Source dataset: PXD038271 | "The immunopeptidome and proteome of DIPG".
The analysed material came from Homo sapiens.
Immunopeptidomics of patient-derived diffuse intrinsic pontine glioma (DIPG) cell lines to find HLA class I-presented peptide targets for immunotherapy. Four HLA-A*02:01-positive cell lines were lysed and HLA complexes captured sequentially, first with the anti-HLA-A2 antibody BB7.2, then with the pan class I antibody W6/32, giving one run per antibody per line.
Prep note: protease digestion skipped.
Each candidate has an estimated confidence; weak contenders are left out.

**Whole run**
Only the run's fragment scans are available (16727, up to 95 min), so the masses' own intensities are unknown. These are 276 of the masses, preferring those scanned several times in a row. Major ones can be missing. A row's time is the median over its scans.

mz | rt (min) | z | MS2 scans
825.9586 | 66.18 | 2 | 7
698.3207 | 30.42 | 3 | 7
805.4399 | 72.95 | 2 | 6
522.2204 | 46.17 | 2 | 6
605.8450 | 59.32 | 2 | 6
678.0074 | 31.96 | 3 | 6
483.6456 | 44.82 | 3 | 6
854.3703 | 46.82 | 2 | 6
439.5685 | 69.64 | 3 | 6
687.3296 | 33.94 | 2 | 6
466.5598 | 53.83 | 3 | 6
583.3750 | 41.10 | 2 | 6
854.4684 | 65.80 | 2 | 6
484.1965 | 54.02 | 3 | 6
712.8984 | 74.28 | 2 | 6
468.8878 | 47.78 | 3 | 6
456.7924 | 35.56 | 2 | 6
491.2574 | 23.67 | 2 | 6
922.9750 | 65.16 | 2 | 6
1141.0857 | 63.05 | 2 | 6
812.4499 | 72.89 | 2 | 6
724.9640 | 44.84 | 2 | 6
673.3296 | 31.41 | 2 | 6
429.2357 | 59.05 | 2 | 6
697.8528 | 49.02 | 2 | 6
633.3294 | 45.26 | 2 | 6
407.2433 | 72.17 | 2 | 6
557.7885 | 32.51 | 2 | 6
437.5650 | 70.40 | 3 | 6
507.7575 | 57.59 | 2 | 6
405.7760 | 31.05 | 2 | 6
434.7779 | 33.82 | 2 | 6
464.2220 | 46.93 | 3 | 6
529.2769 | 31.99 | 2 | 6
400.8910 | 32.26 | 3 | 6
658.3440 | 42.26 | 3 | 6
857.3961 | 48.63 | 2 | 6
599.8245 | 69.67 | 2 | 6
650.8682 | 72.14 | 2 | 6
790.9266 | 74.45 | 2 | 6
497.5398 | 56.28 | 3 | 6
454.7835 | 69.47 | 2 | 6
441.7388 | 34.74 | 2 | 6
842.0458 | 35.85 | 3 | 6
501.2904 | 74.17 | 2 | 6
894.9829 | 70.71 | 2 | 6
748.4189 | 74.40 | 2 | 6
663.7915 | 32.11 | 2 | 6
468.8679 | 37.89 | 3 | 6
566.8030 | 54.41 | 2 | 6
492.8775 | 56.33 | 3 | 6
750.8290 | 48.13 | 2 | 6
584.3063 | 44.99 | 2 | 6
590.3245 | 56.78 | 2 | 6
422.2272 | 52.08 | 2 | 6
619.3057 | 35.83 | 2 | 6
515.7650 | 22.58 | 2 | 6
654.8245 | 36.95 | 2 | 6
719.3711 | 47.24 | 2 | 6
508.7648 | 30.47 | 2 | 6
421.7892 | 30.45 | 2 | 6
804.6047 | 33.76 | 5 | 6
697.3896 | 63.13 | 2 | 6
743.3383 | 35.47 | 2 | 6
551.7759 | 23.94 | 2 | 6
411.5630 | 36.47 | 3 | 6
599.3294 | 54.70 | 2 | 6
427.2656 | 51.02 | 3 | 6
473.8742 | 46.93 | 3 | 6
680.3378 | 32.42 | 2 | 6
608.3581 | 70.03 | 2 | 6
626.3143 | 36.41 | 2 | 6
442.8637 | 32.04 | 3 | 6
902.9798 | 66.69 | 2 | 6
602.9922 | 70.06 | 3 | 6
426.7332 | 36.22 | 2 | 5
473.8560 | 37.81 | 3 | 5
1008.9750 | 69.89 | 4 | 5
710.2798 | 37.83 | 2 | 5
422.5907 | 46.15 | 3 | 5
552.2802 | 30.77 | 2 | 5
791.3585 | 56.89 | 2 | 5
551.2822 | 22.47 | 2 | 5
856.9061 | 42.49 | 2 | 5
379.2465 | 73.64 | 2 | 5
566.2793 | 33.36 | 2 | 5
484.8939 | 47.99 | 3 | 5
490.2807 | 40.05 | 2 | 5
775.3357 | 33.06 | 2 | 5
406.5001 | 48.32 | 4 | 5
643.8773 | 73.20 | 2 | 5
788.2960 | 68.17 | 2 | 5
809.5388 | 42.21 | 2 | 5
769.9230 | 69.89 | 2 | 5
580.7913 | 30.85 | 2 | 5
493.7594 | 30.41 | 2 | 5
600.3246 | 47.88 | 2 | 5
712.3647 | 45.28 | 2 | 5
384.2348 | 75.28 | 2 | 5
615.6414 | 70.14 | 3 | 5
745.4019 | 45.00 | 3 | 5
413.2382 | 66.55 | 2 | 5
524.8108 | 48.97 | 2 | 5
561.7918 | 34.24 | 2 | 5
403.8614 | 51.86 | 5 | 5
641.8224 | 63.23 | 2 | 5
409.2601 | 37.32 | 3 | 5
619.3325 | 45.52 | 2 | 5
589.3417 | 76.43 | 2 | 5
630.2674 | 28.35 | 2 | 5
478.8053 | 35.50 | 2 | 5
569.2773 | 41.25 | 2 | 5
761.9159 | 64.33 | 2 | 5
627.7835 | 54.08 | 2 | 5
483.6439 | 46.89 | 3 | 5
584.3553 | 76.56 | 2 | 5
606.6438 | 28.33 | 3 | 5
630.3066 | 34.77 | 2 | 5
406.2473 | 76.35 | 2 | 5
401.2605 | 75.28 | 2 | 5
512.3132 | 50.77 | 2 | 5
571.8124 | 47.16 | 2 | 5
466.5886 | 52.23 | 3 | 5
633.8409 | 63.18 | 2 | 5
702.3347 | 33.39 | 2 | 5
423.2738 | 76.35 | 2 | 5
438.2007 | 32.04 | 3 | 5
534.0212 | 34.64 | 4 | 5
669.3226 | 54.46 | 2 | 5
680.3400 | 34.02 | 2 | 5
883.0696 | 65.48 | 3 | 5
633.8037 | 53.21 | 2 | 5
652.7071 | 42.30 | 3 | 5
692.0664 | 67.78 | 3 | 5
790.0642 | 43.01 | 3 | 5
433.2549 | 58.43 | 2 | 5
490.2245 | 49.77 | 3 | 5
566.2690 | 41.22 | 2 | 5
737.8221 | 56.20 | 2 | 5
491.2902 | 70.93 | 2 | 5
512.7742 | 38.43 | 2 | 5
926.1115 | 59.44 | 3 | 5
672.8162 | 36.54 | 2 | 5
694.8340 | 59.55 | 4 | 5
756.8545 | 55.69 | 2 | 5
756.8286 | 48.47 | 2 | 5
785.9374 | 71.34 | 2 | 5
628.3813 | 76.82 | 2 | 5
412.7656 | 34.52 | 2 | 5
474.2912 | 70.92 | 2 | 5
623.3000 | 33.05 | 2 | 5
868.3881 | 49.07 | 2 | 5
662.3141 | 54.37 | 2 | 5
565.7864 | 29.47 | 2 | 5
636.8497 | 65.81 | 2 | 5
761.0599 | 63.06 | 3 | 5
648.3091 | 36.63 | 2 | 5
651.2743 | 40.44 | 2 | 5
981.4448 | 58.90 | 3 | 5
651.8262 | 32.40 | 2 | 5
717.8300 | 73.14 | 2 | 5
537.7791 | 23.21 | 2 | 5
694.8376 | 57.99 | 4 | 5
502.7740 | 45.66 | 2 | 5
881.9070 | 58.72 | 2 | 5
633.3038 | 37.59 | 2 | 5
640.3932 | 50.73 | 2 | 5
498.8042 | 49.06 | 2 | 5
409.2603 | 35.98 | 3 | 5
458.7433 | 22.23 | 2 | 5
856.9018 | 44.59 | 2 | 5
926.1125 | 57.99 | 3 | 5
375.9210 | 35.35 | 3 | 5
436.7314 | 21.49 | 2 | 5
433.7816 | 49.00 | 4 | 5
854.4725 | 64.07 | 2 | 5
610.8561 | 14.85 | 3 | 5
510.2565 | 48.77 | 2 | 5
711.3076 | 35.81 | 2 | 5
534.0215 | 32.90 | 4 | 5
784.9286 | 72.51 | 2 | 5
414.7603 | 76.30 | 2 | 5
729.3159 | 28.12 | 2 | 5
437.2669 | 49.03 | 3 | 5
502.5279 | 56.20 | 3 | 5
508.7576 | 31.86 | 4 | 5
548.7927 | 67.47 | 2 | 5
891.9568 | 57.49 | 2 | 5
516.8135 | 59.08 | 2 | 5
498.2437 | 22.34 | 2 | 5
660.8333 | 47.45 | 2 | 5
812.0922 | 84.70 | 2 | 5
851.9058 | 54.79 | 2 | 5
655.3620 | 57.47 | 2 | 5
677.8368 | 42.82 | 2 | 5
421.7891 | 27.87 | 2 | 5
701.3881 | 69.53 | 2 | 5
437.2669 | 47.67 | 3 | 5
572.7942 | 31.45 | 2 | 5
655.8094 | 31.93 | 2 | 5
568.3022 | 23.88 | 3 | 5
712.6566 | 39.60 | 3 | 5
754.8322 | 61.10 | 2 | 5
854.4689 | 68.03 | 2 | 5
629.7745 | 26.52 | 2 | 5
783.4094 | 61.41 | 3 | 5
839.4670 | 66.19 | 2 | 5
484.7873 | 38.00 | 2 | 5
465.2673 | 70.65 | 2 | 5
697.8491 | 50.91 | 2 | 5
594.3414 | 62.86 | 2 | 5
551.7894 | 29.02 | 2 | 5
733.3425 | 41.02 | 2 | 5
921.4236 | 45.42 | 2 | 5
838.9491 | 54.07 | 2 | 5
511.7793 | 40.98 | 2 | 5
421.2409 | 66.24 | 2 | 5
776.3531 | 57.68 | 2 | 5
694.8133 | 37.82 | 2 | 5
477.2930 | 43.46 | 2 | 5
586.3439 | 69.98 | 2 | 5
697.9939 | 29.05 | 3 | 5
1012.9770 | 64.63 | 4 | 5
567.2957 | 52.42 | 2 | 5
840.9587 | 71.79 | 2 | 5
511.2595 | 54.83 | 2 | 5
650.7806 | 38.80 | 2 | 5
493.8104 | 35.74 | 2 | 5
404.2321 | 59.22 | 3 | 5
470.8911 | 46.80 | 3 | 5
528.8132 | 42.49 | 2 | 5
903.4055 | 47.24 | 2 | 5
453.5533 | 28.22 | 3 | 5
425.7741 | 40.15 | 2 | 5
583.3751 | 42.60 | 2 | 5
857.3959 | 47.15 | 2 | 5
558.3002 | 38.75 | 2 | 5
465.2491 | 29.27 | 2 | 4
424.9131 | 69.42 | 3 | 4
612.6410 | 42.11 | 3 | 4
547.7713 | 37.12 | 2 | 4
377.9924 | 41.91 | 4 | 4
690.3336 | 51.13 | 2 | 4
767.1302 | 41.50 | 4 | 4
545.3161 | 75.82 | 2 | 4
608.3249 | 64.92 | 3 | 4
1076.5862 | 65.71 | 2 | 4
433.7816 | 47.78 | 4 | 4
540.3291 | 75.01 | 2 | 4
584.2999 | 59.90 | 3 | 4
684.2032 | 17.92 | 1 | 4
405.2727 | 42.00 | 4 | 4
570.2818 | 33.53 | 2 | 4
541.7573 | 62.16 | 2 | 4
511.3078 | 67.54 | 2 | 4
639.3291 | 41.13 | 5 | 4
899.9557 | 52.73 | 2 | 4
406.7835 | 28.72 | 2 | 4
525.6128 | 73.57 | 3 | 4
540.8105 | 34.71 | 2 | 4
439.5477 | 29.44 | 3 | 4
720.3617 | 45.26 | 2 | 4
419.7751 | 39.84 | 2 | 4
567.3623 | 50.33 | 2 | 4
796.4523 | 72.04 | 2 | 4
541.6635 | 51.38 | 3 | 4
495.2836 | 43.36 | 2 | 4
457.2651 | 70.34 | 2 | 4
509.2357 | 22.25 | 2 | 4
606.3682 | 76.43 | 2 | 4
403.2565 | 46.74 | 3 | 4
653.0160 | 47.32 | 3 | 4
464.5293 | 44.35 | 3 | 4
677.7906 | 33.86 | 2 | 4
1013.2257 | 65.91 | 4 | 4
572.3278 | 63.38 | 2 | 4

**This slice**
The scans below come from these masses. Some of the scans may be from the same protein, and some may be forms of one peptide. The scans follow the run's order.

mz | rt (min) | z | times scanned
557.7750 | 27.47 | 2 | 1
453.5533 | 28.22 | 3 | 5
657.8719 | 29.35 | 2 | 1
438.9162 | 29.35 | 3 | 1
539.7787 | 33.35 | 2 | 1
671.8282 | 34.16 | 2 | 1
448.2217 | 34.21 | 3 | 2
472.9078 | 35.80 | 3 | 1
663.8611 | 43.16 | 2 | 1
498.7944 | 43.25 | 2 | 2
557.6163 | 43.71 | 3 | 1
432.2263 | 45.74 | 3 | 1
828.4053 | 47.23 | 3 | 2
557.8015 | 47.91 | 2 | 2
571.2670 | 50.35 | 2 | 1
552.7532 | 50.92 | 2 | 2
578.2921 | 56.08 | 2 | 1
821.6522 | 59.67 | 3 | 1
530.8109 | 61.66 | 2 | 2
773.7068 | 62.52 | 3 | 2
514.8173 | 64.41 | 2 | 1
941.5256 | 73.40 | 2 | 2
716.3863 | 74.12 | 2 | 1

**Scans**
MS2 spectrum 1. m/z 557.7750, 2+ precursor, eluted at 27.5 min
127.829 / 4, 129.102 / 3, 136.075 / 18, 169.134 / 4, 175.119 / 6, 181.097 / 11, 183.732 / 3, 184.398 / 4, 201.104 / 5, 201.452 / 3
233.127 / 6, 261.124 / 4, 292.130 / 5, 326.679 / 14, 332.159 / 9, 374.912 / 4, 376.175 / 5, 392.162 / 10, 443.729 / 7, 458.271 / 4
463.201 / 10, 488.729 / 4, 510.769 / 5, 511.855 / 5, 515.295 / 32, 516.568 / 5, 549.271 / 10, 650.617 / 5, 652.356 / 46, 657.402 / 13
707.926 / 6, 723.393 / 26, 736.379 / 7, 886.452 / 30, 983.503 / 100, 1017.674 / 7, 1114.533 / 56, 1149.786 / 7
Possible identities:
1. MPYAHGPSVR (prob. 0.99)
Protein: Oligodendrocyte transcription factor 2 (OLIG2, Q13516) (or a close relative)
Peak annotations:
- immonium Y, 136.075
- y1, 175.119
- a2, 201.104
- int PY-CO, 233.127
- int PY, 261.124
- y6++, 326.679
- int PYA, 332.159
- b3, 392.162
- y8++, 443.729
- y4, 458.271
- b4, 463.201
- y5, 515.295
- precursor-NH3++, 549.271
- y6, 652.356
- y7, 723.393
- y8, 886.452
- y9, 983.503

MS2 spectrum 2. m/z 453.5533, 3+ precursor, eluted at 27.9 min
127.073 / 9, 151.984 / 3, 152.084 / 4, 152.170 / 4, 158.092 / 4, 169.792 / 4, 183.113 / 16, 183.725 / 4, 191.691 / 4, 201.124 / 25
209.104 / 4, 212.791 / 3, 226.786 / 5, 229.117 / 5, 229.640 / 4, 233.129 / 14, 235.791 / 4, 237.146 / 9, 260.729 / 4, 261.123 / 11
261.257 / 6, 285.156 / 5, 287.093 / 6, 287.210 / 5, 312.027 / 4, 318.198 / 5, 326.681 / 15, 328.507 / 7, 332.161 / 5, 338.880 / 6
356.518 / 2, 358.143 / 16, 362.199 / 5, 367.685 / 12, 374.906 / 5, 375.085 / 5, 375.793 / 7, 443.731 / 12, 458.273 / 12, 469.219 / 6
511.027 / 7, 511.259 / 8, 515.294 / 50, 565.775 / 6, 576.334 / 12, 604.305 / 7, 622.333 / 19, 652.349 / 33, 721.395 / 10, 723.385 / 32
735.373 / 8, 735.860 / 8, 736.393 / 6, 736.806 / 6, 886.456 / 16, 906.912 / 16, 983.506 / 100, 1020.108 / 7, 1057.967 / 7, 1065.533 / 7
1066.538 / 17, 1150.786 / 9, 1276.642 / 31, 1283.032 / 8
Compared with scan 1, the neutral mass is about 244.10 Da heavier. The peaks in common include that scan's y4, y5, y6, y6++, y7, y8, y8++ and y9.
Possible identities:
1. EVM(+15.99)PYAHGPSVR (prob. 0.99)
Protein: Oligodendrocyte transcription factor 2 (OLIG2, Q13516) (or a close relative)
Peak annotations:
- y1-NH3, 158.092
- a2, 201.124
- int AH, 209.104
- b2, 229.117
- y4++, 229.640
- int PY-CO, 233.129
- int PY, 261.123
- y6++, 326.681
- y9+++, 328.507
- int PYA, 332.161
- b3-H2O, 358.143
- y7++, 362.199
- y8++, 443.731
- y4, 458.273
- int PYAH, 469.219
- y5, 515.294
- y10++, 565.775
- y6, 652.349
- y7, 723.385
- y8, 886.456
- y9, 983.506
- y10-CH4SO, 1066.538

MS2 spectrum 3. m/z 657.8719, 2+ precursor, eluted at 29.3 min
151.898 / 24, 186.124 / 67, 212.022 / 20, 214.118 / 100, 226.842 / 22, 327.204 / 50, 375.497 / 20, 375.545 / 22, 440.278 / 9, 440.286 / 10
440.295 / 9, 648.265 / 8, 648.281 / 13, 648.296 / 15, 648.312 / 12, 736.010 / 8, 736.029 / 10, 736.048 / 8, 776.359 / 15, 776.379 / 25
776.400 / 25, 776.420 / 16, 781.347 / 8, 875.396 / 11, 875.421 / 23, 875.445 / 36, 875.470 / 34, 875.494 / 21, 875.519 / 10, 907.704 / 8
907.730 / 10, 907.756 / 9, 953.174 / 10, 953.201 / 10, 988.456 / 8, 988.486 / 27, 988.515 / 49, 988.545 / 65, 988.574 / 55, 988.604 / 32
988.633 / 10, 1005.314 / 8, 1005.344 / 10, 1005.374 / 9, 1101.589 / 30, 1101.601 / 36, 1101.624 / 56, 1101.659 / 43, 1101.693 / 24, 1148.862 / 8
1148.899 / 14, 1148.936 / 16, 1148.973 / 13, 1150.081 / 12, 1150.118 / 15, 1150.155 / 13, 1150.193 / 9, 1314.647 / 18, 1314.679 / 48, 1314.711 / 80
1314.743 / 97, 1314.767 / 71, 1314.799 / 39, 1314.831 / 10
Possible identities:
1. NVILVKEENTR (prob. 0.99)
Protein: Glycerol-3-phosphate acyltransferase 2, mitochondrial (GPAT2, Q6NUI2)
Peak annotations:
- a2, 186.124
- b2, 214.118
- b3, 327.204
- b4, 440.286
- y5, 648.296
- y6, 776.400
- y7, 875.470
- y8, 988.545
- y9, 1101.624
- precursor, 1314.743

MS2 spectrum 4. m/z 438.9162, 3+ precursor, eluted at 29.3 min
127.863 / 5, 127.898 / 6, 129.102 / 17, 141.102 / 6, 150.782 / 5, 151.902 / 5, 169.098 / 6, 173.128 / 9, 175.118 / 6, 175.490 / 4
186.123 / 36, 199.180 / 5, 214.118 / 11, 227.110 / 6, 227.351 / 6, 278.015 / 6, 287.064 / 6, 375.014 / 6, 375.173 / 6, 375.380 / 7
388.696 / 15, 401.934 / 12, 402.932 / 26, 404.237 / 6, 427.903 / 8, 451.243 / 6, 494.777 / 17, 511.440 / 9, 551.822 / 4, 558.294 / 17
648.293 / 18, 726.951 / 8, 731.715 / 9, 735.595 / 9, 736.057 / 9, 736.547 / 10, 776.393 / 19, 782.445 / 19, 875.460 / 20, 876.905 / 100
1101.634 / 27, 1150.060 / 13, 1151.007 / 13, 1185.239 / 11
Same neutral mass as scan 3, in a different charge state and at about the same time. The peaks in common include scan 3's b2, y5, y6, y7 and y9.
Possible identities:
1. NVILVKEENTR (prob. 0.99)
Protein: Glycerol-3-phosphate acyltransferase 2, mitochondrial (GPAT2, Q6NUI2)
Peak annotations:
- y1, 175.118
- a2, 186.123
- b2, 214.118
- y6++, 388.696
- y8++, 494.777
- y5, 648.293
- y6, 776.393
- y7, 875.460
- y9, 1101.634

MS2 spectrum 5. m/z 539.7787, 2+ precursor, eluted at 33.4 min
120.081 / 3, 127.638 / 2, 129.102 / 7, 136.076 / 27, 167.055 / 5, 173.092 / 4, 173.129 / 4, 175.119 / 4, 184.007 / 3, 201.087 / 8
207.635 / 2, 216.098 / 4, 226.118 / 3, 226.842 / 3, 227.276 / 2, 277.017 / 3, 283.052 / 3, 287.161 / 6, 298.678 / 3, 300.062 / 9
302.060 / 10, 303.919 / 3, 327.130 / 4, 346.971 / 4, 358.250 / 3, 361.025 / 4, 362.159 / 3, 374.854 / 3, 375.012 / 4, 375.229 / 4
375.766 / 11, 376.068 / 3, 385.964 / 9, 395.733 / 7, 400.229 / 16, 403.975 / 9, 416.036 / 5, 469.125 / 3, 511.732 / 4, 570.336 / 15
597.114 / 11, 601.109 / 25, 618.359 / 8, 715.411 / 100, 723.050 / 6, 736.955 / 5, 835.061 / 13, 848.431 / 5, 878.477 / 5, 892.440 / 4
Possible identities:
1. EAYPGSVVTR (prob. 0.98)
Protein: Osmosensitive cation channel TMEM63C (TMEM63C, Q9P1W3)
Peak annotations:
- immonium Y, 136.076
- a2, 173.092
- y1, 175.119
- b2, 201.087
- y3, 375.229
- y6, 618.359
- y7, 715.411
- y8, 878.477

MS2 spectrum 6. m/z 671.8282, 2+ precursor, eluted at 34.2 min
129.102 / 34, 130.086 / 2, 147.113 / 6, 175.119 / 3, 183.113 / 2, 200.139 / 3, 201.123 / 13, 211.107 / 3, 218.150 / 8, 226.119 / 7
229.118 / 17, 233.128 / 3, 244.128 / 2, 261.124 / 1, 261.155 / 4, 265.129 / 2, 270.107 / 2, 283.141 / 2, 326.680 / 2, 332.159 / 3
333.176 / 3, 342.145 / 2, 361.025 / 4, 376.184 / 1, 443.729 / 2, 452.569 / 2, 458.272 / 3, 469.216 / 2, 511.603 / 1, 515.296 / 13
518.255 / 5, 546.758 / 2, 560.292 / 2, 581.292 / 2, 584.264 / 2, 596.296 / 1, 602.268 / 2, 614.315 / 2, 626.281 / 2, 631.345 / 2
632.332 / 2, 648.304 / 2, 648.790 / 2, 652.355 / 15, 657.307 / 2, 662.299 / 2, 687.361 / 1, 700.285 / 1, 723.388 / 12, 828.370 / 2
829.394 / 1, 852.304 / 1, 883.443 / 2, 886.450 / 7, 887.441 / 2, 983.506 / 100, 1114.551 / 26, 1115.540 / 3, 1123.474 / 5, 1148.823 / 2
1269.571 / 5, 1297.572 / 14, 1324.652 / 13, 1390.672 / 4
Relative to scan 2, this peptide measures about 16.00 Da lighter. The peaks in common include that scan's y4, y5, y6, y6++, y7, y8, y8++ and y9.
Possible identities:
1. EVMPYAHGPSVR (prob. 0.90)
Protein: Oligodendrocyte transcription factor 2 (OLIG2, Q13516) (or a close relative)
Peak annotations:
- y1, 175.119
- a2, 201.123
- b2-H2O, 211.107
- b2, 229.118
- int PY-CO, 233.128
- int PY, 261.124
- y6++, 326.680
- a3, 332.159
- b3-H2O, 342.145
- y8++, 443.729
- y4, 458.272
- int PYAH, 469.216
- y5, 515.296
- b5-H2O, 602.268
- y6, 652.355
- y7, 723.388
- b7, 828.370
- y8, 886.450
- y9, 983.506
- y10, 1114.551

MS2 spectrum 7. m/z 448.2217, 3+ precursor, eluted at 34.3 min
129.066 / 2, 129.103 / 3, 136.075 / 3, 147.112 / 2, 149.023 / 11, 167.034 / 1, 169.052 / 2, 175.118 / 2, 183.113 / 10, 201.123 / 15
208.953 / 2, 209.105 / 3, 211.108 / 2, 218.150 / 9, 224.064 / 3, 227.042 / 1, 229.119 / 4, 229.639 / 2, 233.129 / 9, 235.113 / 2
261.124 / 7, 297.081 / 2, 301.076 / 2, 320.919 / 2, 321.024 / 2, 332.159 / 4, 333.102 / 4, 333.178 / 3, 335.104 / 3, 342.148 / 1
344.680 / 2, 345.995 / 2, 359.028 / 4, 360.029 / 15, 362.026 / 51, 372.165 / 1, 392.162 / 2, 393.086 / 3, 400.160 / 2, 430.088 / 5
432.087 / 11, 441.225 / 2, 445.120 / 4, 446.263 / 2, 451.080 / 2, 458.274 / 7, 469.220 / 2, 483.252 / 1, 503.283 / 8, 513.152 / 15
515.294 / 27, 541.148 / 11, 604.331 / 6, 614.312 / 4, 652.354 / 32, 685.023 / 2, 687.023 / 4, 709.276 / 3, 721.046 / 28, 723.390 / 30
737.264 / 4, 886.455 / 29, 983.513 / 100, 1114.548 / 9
Same neutral mass as scan 6, at another charge and at about the same time. Recurring here: scan 6's y1, y4, y5, y6, y7, y8, y9 and y10.
Possible identities:
1. EVMPYAHGPSVR (prob. 0.99)
Protein: Oligodendrocyte transcription factor 2 (OLIG2, Q13516) (or a close relative)
Peak annotations:
- immonium Y, 136.075
- y1, 175.118
- a2, 201.123
- int AH, 209.105
- b2-H2O, 211.108
- b2, 229.119
- y4++, 229.639
- int PY-CO, 233.129
- int PY, 261.124
- int PYA, 332.159
- b3-H2O, 342.148
- int YAH, 372.165
- int MPY, 392.162
- y4, 458.274
- int PYAH, 469.220
- y9-H2O++, 483.252
- y5, 515.294
- y6, 652.354
- y7, 723.390
- y8, 886.455
- y9, 983.513
- y10, 1114.548

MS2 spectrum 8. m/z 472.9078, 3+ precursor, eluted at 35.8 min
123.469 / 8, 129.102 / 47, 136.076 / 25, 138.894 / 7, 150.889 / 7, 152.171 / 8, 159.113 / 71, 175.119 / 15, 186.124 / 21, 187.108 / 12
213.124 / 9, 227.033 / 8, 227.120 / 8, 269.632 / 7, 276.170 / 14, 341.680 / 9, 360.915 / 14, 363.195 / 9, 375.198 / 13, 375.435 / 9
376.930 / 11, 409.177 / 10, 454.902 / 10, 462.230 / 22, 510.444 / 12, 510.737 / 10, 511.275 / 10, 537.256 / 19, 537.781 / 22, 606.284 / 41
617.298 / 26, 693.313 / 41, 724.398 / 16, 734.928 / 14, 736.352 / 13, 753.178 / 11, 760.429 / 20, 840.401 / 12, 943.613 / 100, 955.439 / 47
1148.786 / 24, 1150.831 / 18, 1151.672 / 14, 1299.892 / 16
Possible identities:
1. SVFKYVSGSSAER (prob. 0.99)
Protein: Rhomboid domain-containing protein 2 (RHBDD2, Q6NTF9)
Peak annotations:
- immonium Y, 136.076
- a2, 159.113
- y1, 175.119
- b2, 187.108
- y3, 375.198
- y4, 462.230
- y6, 606.284
- y7, 693.313
- b6, 724.398
- y9, 955.439

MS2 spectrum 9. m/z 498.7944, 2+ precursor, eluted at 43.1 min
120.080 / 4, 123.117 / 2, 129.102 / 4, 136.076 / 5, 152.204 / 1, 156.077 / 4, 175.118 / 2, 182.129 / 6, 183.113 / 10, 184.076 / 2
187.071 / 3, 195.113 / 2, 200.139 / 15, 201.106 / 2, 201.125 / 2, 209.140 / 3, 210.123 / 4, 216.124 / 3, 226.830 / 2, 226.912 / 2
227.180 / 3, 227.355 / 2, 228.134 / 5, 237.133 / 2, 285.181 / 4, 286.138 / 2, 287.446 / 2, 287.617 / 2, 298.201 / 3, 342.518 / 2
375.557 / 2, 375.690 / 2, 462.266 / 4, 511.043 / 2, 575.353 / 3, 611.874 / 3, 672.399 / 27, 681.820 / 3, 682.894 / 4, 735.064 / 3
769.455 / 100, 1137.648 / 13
Possible identities: none found

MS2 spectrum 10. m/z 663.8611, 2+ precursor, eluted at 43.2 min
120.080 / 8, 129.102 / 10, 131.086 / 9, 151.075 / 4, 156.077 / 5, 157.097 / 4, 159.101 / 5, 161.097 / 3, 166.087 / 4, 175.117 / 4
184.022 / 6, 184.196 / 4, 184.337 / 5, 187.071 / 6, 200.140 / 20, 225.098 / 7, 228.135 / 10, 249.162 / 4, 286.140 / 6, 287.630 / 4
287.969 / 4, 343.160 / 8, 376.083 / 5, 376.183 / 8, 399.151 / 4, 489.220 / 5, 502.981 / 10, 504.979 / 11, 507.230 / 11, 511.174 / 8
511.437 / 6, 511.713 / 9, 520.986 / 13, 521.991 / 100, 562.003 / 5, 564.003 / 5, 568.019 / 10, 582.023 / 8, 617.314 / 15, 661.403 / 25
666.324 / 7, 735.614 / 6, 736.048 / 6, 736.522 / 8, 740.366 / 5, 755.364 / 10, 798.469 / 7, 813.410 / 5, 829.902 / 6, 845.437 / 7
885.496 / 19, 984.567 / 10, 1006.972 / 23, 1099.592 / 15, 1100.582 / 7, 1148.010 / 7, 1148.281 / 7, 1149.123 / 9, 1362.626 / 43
Possible identities:
1. NIDVSHPIIYR (prob. 0.99)
Protein: Protein fem-1 homolog B (FEM1B, Q9UK73)
Peak annotations:
- y1, 175.117
- a2, 200.140
- b2, 228.135
- b3, 343.160
- y5, 661.403
- b6, 666.324
- y6, 798.469
- y7, 885.496
- y8, 984.567
- y9, 1099.592

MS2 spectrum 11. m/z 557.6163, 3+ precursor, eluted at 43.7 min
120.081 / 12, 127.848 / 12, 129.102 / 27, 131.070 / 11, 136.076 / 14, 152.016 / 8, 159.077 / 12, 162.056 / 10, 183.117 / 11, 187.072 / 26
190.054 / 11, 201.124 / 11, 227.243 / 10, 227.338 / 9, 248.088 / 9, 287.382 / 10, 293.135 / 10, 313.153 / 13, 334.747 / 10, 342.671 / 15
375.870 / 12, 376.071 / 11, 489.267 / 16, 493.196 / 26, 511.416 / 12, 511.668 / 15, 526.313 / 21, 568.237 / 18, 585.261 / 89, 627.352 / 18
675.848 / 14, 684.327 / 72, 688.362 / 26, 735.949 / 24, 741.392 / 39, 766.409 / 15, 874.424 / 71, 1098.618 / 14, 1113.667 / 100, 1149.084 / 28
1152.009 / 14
Possible identities:
1. PSQSANVLGEAQKLND (prob. 0.90)
Protein: Immunoglobulin G-binding protein A (spa, P38507, Staphylococcus aureus), a common contaminant
Peak annotations:
- y2, 248.088
- b3, 313.153
- y4, 489.267
- b6-NH3, 568.237
- b6, 585.261
- b7, 684.327
- y6, 688.362
- y8, 874.424

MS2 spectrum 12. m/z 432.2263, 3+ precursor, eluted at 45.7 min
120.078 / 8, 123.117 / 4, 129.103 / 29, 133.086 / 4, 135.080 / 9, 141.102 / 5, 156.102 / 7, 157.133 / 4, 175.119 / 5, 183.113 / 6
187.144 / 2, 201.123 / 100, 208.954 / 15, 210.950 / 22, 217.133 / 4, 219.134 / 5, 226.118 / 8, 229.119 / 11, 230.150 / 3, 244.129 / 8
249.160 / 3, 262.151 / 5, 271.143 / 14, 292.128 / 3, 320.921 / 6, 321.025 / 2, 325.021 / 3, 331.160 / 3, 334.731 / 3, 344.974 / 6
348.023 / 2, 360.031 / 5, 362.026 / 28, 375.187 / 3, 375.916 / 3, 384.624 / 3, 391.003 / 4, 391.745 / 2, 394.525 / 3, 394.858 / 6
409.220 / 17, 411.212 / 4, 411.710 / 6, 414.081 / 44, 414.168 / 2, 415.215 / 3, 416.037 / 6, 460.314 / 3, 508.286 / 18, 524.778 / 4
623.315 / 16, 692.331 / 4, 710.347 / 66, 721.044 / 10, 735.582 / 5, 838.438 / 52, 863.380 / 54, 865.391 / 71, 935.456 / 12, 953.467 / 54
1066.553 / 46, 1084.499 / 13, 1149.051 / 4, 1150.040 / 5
Possible identities:
1. DIIDKSDVFSR (prob. 0.99)
Protein: SURP and G-patch domain-containing protein 2 (SUGP2, Q8IX01)
Peak annotations:
- y1, 175.119
- a2, 201.123
- b2, 229.119
- int DK, 244.129
- y2, 262.151
- int DKS, 331.160
- y3, 409.220
- y7-NH3++, 411.212
- y4, 508.286
- y9-H2O++, 524.778
- y5, 623.315
- y6-H2O, 692.331
- y6, 710.347
- y7, 838.438
- y8-H2O, 935.456
- y8, 953.467
- y9, 1066.553

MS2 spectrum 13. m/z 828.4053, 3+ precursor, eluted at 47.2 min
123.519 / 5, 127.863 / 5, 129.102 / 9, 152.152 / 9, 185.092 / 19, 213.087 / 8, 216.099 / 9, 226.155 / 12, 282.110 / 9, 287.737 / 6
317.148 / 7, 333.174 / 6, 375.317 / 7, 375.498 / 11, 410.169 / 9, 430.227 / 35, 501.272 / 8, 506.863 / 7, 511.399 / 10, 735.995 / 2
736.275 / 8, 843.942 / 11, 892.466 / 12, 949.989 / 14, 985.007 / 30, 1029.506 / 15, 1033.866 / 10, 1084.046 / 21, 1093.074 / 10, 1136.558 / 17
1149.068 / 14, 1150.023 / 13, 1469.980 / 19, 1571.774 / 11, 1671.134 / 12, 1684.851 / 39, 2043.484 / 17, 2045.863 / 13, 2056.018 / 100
Possible identities:
1. DPSQSANVLGEAQKLNDSQAPKAD (prob. 0.90)
Protein: Immunoglobulin G-binding protein A (spa, P38507, Staphylococcus aureus), a common contaminant
Peak annotations:
- a2, 185.092
- b2, 213.087
- int SQ, 216.099
- int PK, 226.155
- b3-H2O, 282.110
- y3, 333.174
- b4-H2O, 410.169
- y4, 430.227
- y5, 501.272
- y17++, 892.466
- y19++, 985.007
- y21-NH3++, 1084.046
- y15, 1571.774
- y16, 1684.851
- y20, 2056.018

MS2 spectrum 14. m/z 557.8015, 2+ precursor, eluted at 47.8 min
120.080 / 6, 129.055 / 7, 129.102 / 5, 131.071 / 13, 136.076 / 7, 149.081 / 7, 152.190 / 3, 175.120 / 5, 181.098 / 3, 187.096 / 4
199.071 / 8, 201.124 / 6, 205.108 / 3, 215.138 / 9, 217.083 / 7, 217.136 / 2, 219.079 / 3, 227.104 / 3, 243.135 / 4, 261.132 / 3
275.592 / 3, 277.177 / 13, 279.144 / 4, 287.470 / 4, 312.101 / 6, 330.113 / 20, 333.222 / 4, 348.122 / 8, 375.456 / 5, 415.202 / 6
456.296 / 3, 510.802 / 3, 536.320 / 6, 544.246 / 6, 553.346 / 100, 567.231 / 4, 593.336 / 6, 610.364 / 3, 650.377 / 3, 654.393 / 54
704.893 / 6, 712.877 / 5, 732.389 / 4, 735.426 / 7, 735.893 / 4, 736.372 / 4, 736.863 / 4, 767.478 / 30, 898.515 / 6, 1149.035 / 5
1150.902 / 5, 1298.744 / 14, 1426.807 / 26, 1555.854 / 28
Possible identities:
1. ESMLTPPIAR (prob. 0.99)
Protein: Fanconi anemia group D2 protein (FANCD2, Q9BXW9)
Peak annotations:
- y1, 175.120
- b2-H2O, 199.071
- int LT, 215.138
- b2, 217.083
- int SM, 219.079
- y5++, 277.177
- b3-H2O, 330.113
- b3, 348.122
- y4, 456.296
- y5-NH3, 536.320
- b5-H2O, 544.246
- y5, 553.346
- y6, 654.393
- y7, 767.478
- y8, 898.515

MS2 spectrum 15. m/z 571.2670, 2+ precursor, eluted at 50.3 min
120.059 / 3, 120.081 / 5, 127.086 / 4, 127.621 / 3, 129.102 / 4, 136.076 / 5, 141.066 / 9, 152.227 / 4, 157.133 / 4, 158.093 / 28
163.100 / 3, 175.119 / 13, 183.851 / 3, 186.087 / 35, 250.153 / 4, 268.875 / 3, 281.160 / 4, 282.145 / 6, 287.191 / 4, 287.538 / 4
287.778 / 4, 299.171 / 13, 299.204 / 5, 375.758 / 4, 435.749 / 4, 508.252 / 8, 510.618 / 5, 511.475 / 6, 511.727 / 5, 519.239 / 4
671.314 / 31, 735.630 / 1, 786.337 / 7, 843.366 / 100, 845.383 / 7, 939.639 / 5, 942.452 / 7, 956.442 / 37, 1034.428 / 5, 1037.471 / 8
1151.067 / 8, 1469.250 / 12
Possible identities:
1. NAIGDYFADR (prob. 0.99)
Protein: WD repeat-containing protein 35 (WDR35, Q9P2L0)
Peak annotations:
- immonium F, 120.081
- immonium Y, 136.076
- a2, 158.093
- y1, 175.119
- b2, 186.087
- b3-H2O, 281.160
- b3-NH3, 282.145
- b3, 299.171
- y4, 508.252
- y5, 671.314
- y6, 786.337
- y7, 843.366
- y8, 956.442

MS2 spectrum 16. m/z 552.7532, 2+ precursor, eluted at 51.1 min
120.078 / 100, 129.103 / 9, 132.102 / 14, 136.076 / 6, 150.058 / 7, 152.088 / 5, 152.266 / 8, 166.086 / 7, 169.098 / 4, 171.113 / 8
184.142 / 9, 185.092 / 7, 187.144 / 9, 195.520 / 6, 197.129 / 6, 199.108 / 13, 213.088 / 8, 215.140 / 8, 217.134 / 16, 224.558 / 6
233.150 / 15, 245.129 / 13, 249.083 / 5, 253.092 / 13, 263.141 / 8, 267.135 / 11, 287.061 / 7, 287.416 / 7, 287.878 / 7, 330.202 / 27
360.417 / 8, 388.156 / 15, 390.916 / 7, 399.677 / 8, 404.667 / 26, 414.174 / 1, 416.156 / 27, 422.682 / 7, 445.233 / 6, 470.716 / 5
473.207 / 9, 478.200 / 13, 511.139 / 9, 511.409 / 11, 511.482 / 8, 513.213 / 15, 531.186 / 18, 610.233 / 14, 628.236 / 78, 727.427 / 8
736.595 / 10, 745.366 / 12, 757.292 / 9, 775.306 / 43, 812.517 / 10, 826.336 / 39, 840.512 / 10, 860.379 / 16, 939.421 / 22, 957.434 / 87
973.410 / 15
Possible identities:
1. FPDYHDPTI (prob. 0.99)
Protein: GTP-binding protein Rit2 (RIT2, Q99578)
Peak annotations:
- y1, 132.102
- immonium Y, 136.076
- int PT-CO, 171.113
- int PD-CO, 185.092
- int PT, 199.108
- int PD, 213.088
- y2-H2O, 215.140
- a2, 217.134
- y2, 233.150
- b2, 245.129
- int HD, 253.092
- y3, 330.202
- b6++, 388.156
- int DYH, 416.156
- y4, 445.233
- b8-H2O++, 478.200
- int PDYH, 513.213
- int DYHD, 531.186
- int PDYHD, 628.236
- b6-H2O, 757.292
- b6, 775.306
- y7, 860.379
- y8-H2O, 939.421
- y8, 957.434
- b8, 973.410

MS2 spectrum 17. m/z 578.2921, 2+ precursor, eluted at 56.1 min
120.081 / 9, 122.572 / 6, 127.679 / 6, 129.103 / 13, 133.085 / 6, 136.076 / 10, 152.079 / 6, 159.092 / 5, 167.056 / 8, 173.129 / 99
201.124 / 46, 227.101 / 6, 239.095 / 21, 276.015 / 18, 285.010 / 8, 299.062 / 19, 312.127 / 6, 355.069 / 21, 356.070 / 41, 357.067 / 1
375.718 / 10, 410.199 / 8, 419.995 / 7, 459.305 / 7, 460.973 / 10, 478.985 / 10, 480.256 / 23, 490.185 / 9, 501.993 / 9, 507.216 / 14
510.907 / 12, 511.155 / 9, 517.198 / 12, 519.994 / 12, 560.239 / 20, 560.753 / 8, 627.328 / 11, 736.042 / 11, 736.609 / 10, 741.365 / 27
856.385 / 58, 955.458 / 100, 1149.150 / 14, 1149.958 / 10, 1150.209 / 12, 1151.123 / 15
Possible identities:
1. TVVDNFFTGR (prob. 0.99)
Protein: UDP-glucuronic acid decarboxylase 1 (UXS1, Q8NBZ7)
Peak annotations:
- immonium F, 120.081
- a2, 173.129
- b2, 201.124
- y4, 480.256
- y5, 627.328
- y6, 741.365
- y7, 856.385
- y8, 955.458

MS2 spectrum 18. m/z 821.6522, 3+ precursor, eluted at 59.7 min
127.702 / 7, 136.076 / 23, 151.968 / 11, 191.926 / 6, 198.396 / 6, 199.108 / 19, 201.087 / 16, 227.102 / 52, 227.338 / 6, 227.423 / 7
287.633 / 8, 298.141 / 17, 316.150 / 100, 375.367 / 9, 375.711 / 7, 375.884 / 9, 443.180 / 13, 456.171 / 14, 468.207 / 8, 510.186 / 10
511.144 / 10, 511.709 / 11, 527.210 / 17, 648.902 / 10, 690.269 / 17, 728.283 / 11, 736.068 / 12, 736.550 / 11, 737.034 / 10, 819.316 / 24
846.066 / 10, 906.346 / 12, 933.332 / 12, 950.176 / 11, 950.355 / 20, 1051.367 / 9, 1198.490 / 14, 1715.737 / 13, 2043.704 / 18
Possible identities:
1. PDNEAYEMPSEEGYQDYEPEA (prob. 0.90)
Protein: Alpha-synuclein (SNCA, P37840)
Peak annotations:
- immonium Y, 136.076
- int EP-CO, 199.108
- y2-H2O, 201.087
- int EP, 227.102
- y3-H2O, 298.141
- y3, 316.150
- int PSEE, 443.180
- b4, 456.171
- b5-NH3, 510.186
- b5, 527.210
- b6, 690.269
- b7, 819.316
- b8-NH3, 933.332
- b8, 950.355

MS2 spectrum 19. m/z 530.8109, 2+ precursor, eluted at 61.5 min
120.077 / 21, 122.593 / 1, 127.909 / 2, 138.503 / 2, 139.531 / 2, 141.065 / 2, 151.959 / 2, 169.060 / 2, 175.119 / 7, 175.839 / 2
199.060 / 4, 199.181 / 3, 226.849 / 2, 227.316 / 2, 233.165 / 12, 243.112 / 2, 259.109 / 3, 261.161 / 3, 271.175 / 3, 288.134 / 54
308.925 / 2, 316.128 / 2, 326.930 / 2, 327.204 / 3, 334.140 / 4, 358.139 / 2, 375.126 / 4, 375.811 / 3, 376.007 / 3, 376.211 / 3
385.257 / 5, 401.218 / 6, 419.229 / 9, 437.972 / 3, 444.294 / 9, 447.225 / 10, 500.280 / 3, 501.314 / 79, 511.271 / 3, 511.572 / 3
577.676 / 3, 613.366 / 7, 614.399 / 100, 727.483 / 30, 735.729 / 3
Possible identities:
1. M(+15.99)VSLLGVAVR (prob. 0.95)
Protein: Sialate:O-sulfotransferase 2 (WSCD2, Q2TBF2)
Peak annotations:
- y1, 175.119
- int GVAV, 327.204
- b3, 334.140
- a4, 419.229
- y4, 444.294
- b4, 447.225
- y5, 501.314
- y6, 614.399
- y7, 727.483

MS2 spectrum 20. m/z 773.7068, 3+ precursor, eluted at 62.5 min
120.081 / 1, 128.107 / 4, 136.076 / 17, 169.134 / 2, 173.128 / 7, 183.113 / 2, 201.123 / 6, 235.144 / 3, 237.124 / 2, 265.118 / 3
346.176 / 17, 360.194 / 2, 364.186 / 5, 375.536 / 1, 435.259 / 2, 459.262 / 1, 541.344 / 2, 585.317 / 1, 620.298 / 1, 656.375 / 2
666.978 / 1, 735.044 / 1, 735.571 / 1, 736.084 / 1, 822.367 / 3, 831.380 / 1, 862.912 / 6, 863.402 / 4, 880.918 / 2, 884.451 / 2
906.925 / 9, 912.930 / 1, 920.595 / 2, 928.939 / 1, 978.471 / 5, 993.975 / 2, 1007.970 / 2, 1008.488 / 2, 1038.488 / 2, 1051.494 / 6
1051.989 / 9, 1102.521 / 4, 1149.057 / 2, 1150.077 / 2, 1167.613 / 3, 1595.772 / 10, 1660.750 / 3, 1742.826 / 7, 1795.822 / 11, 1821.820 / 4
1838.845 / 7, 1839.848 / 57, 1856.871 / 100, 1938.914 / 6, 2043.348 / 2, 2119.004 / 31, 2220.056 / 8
Possible identities:
1. SLYVMM(+15.99)TVTNWFNHVRSAF (prob. 0.75)
2. SLYVM(+15.99)MTVTNWFNHVRSAF (prob. 0.10)
3. other (prob. 0.15)
Protein: Serine incorporator 5 (SERINC5, Q86VE9), if the peptide is right
Peak annotations under the best match:
- immonium F, 120.081
- immonium Y, 136.076
- a2, 173.128
- b2-H2O, 183.113
- b2, 201.123
- y2, 237.124
- b3-H2O, 346.176
- b3, 364.186
- y14++, 863.402
- y15++, 928.939
- y16++, 978.471
- y17-NH3++, 1051.494
- y17-NH3++ M+1, 1051.989
- b15-H2O, 1821.820
- y15-H2O, 1838.845
- b15, 1839.848
- y15, 1856.871
- y16-NH3, 1938.914
- y17, 2119.004

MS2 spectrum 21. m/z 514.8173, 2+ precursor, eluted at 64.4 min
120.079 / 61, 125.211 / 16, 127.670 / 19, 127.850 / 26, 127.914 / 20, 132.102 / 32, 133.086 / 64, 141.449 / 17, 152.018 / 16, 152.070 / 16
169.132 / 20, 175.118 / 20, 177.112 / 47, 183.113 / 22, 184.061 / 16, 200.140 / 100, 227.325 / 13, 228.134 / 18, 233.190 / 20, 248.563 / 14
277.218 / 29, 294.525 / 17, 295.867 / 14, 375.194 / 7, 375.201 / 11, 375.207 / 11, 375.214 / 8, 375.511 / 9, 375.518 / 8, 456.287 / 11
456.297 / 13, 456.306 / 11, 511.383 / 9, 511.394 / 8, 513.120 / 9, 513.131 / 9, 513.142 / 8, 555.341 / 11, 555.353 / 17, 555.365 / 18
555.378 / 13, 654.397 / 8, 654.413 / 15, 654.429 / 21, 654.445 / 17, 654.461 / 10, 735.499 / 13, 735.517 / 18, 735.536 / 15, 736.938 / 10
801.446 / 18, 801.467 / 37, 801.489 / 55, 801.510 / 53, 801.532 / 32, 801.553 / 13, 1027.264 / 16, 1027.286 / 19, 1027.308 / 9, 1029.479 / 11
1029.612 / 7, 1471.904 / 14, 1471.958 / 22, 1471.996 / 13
Possible identities:
1. NLFVVPALR (prob. 0.99)
Protein: Gephyrin (GPHN, Q9NQX3)
Peak annotations:
- immonium F, 120.079
- y1, 175.118
- a2, 200.140
- b2, 228.134
- b3, 375.201
- y4, 456.297
- y5, 555.365
- y6, 654.429
- y7, 801.489

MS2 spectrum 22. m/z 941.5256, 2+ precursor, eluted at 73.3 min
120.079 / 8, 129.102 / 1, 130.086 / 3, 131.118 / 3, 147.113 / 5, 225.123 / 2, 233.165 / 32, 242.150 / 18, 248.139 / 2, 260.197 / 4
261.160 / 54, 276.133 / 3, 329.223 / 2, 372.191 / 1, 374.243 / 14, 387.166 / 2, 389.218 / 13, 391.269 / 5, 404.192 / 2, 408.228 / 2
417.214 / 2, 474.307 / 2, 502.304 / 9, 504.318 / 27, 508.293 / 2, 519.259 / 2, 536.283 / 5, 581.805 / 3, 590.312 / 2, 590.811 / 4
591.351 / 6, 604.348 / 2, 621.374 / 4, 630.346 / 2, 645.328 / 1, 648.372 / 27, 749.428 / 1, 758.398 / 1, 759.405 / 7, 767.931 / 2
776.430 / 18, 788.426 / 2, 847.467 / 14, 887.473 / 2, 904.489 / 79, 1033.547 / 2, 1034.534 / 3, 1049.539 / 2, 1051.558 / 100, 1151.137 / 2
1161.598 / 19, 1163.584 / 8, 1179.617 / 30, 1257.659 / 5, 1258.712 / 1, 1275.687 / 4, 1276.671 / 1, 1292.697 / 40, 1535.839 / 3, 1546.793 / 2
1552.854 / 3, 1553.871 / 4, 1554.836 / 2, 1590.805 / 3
Possible identities: unidentified

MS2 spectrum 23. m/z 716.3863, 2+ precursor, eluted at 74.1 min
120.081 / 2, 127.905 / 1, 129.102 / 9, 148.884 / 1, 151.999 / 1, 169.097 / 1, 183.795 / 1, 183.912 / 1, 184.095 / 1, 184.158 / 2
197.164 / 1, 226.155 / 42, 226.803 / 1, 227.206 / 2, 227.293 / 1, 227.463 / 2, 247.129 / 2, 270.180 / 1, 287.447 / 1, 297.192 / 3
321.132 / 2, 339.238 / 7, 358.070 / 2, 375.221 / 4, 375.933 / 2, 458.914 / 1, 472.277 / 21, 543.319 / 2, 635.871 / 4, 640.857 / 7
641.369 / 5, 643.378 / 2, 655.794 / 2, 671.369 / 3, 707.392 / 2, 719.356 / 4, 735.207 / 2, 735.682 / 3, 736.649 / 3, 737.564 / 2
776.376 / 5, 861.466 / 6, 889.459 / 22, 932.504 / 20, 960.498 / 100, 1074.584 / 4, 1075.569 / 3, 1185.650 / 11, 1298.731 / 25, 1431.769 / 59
Possible identities:
1. (+42.01)-MFRIEGLAPKLD (prob. 0.99)
Protein: Mitochondrial import receptor subunit TOM5 homolog (TOMM5, Q8N4H5)
Peak annotations:
- immonium F, 120.081
- int AP, 169.097
- int PK, 226.155
- y2, 247.129
- int APK, 297.192
- int PKL, 339.238
- y3, 375.221
- y4, 472.277
- y5, 543.319
- b5, 719.356
- b6, 776.376
- a7, 861.466
- b7, 889.459
- a8, 932.504
- b8, 960.498
- b10, 1185.650
- b11, 1298.731
- precursor, 1431.769

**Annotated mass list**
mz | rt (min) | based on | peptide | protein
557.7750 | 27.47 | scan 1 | MPYAHGPSVR | OLIG2 (or a close relative)
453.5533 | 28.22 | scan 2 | EVM(+15.99)PYAHGPSVR | OLIG2 (or a close relative)
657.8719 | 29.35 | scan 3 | NVILVKEENTR | GPAT2
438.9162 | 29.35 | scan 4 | NVILVKEENTR | GPAT2
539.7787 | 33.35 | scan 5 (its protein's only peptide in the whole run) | EAYPGSVVTR | TMEM63C (rests on one peptide)
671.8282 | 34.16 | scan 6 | EVMPYAHGPSVR | OLIG2 (or a close relative)
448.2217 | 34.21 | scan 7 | EVMPYAHGPSVR | OLIG2 (or a close relative)
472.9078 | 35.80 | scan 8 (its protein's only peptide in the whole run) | SVFKYVSGSSAER | RHBDD2 (rests on one peptide)
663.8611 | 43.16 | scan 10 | NIDVSHPIIYR | FEM1B
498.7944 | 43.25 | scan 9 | unknown | -
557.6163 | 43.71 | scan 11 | PSQSANVLGEAQKLND | spa of Staphylococcus aureus, a contaminant
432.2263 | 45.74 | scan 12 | DIIDKSDVFSR | SUGP2
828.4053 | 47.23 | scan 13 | DPSQSANVLGEAQKLNDSQAPKAD | spa of Staphylococcus aureus, a contaminant
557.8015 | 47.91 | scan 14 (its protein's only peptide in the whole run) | ESMLTPPIAR | FANCD2 (rests on one peptide)
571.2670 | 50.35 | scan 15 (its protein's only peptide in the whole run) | NAIGDYFADR | WDR35 (rests on one peptide)
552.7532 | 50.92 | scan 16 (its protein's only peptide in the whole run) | FPDYHDPTI | RIT2 (rests on one peptide)
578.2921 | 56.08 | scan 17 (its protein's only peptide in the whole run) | TVVDNFFTGR | UXS1 (rests on one peptide)
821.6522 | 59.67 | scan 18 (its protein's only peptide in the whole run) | PDNEAYEMPSEEGYQDYEPEA | SNCA (rests on one peptide)
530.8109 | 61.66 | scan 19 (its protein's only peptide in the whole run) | M(+15.99)VSLLGVAVR | WSCD2 (rests on one peptide)
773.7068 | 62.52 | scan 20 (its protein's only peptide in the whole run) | SLYVMM(+15.99)TVTNWFNHVRSAF (uncertain) | SERINC5, if the peptide is right (rests on one peptide)
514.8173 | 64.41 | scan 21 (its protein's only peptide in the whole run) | NLFVVPALR | GPHN (rests on one peptide)
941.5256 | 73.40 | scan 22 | unknown | -
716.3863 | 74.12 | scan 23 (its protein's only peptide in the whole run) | (+42.01)-MFRIEGLAPKLD | TOMM5 (rests on one peptide)

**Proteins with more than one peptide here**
- Scans 1, 2, 6 and 7: 2 peptides of Oligodendrocyte transcription factor 2 (OLIG2, Q13516). These scans cover residues 133-144 of its 323 residues. Each could also come from a close relative.
- Scans 11 and 13: 2 peptides of Immunoglobulin G-binding protein A (spa, P38507, Staphylococcus aureus), a common contaminant. These scans cover residues 71-94 of its 508 residues.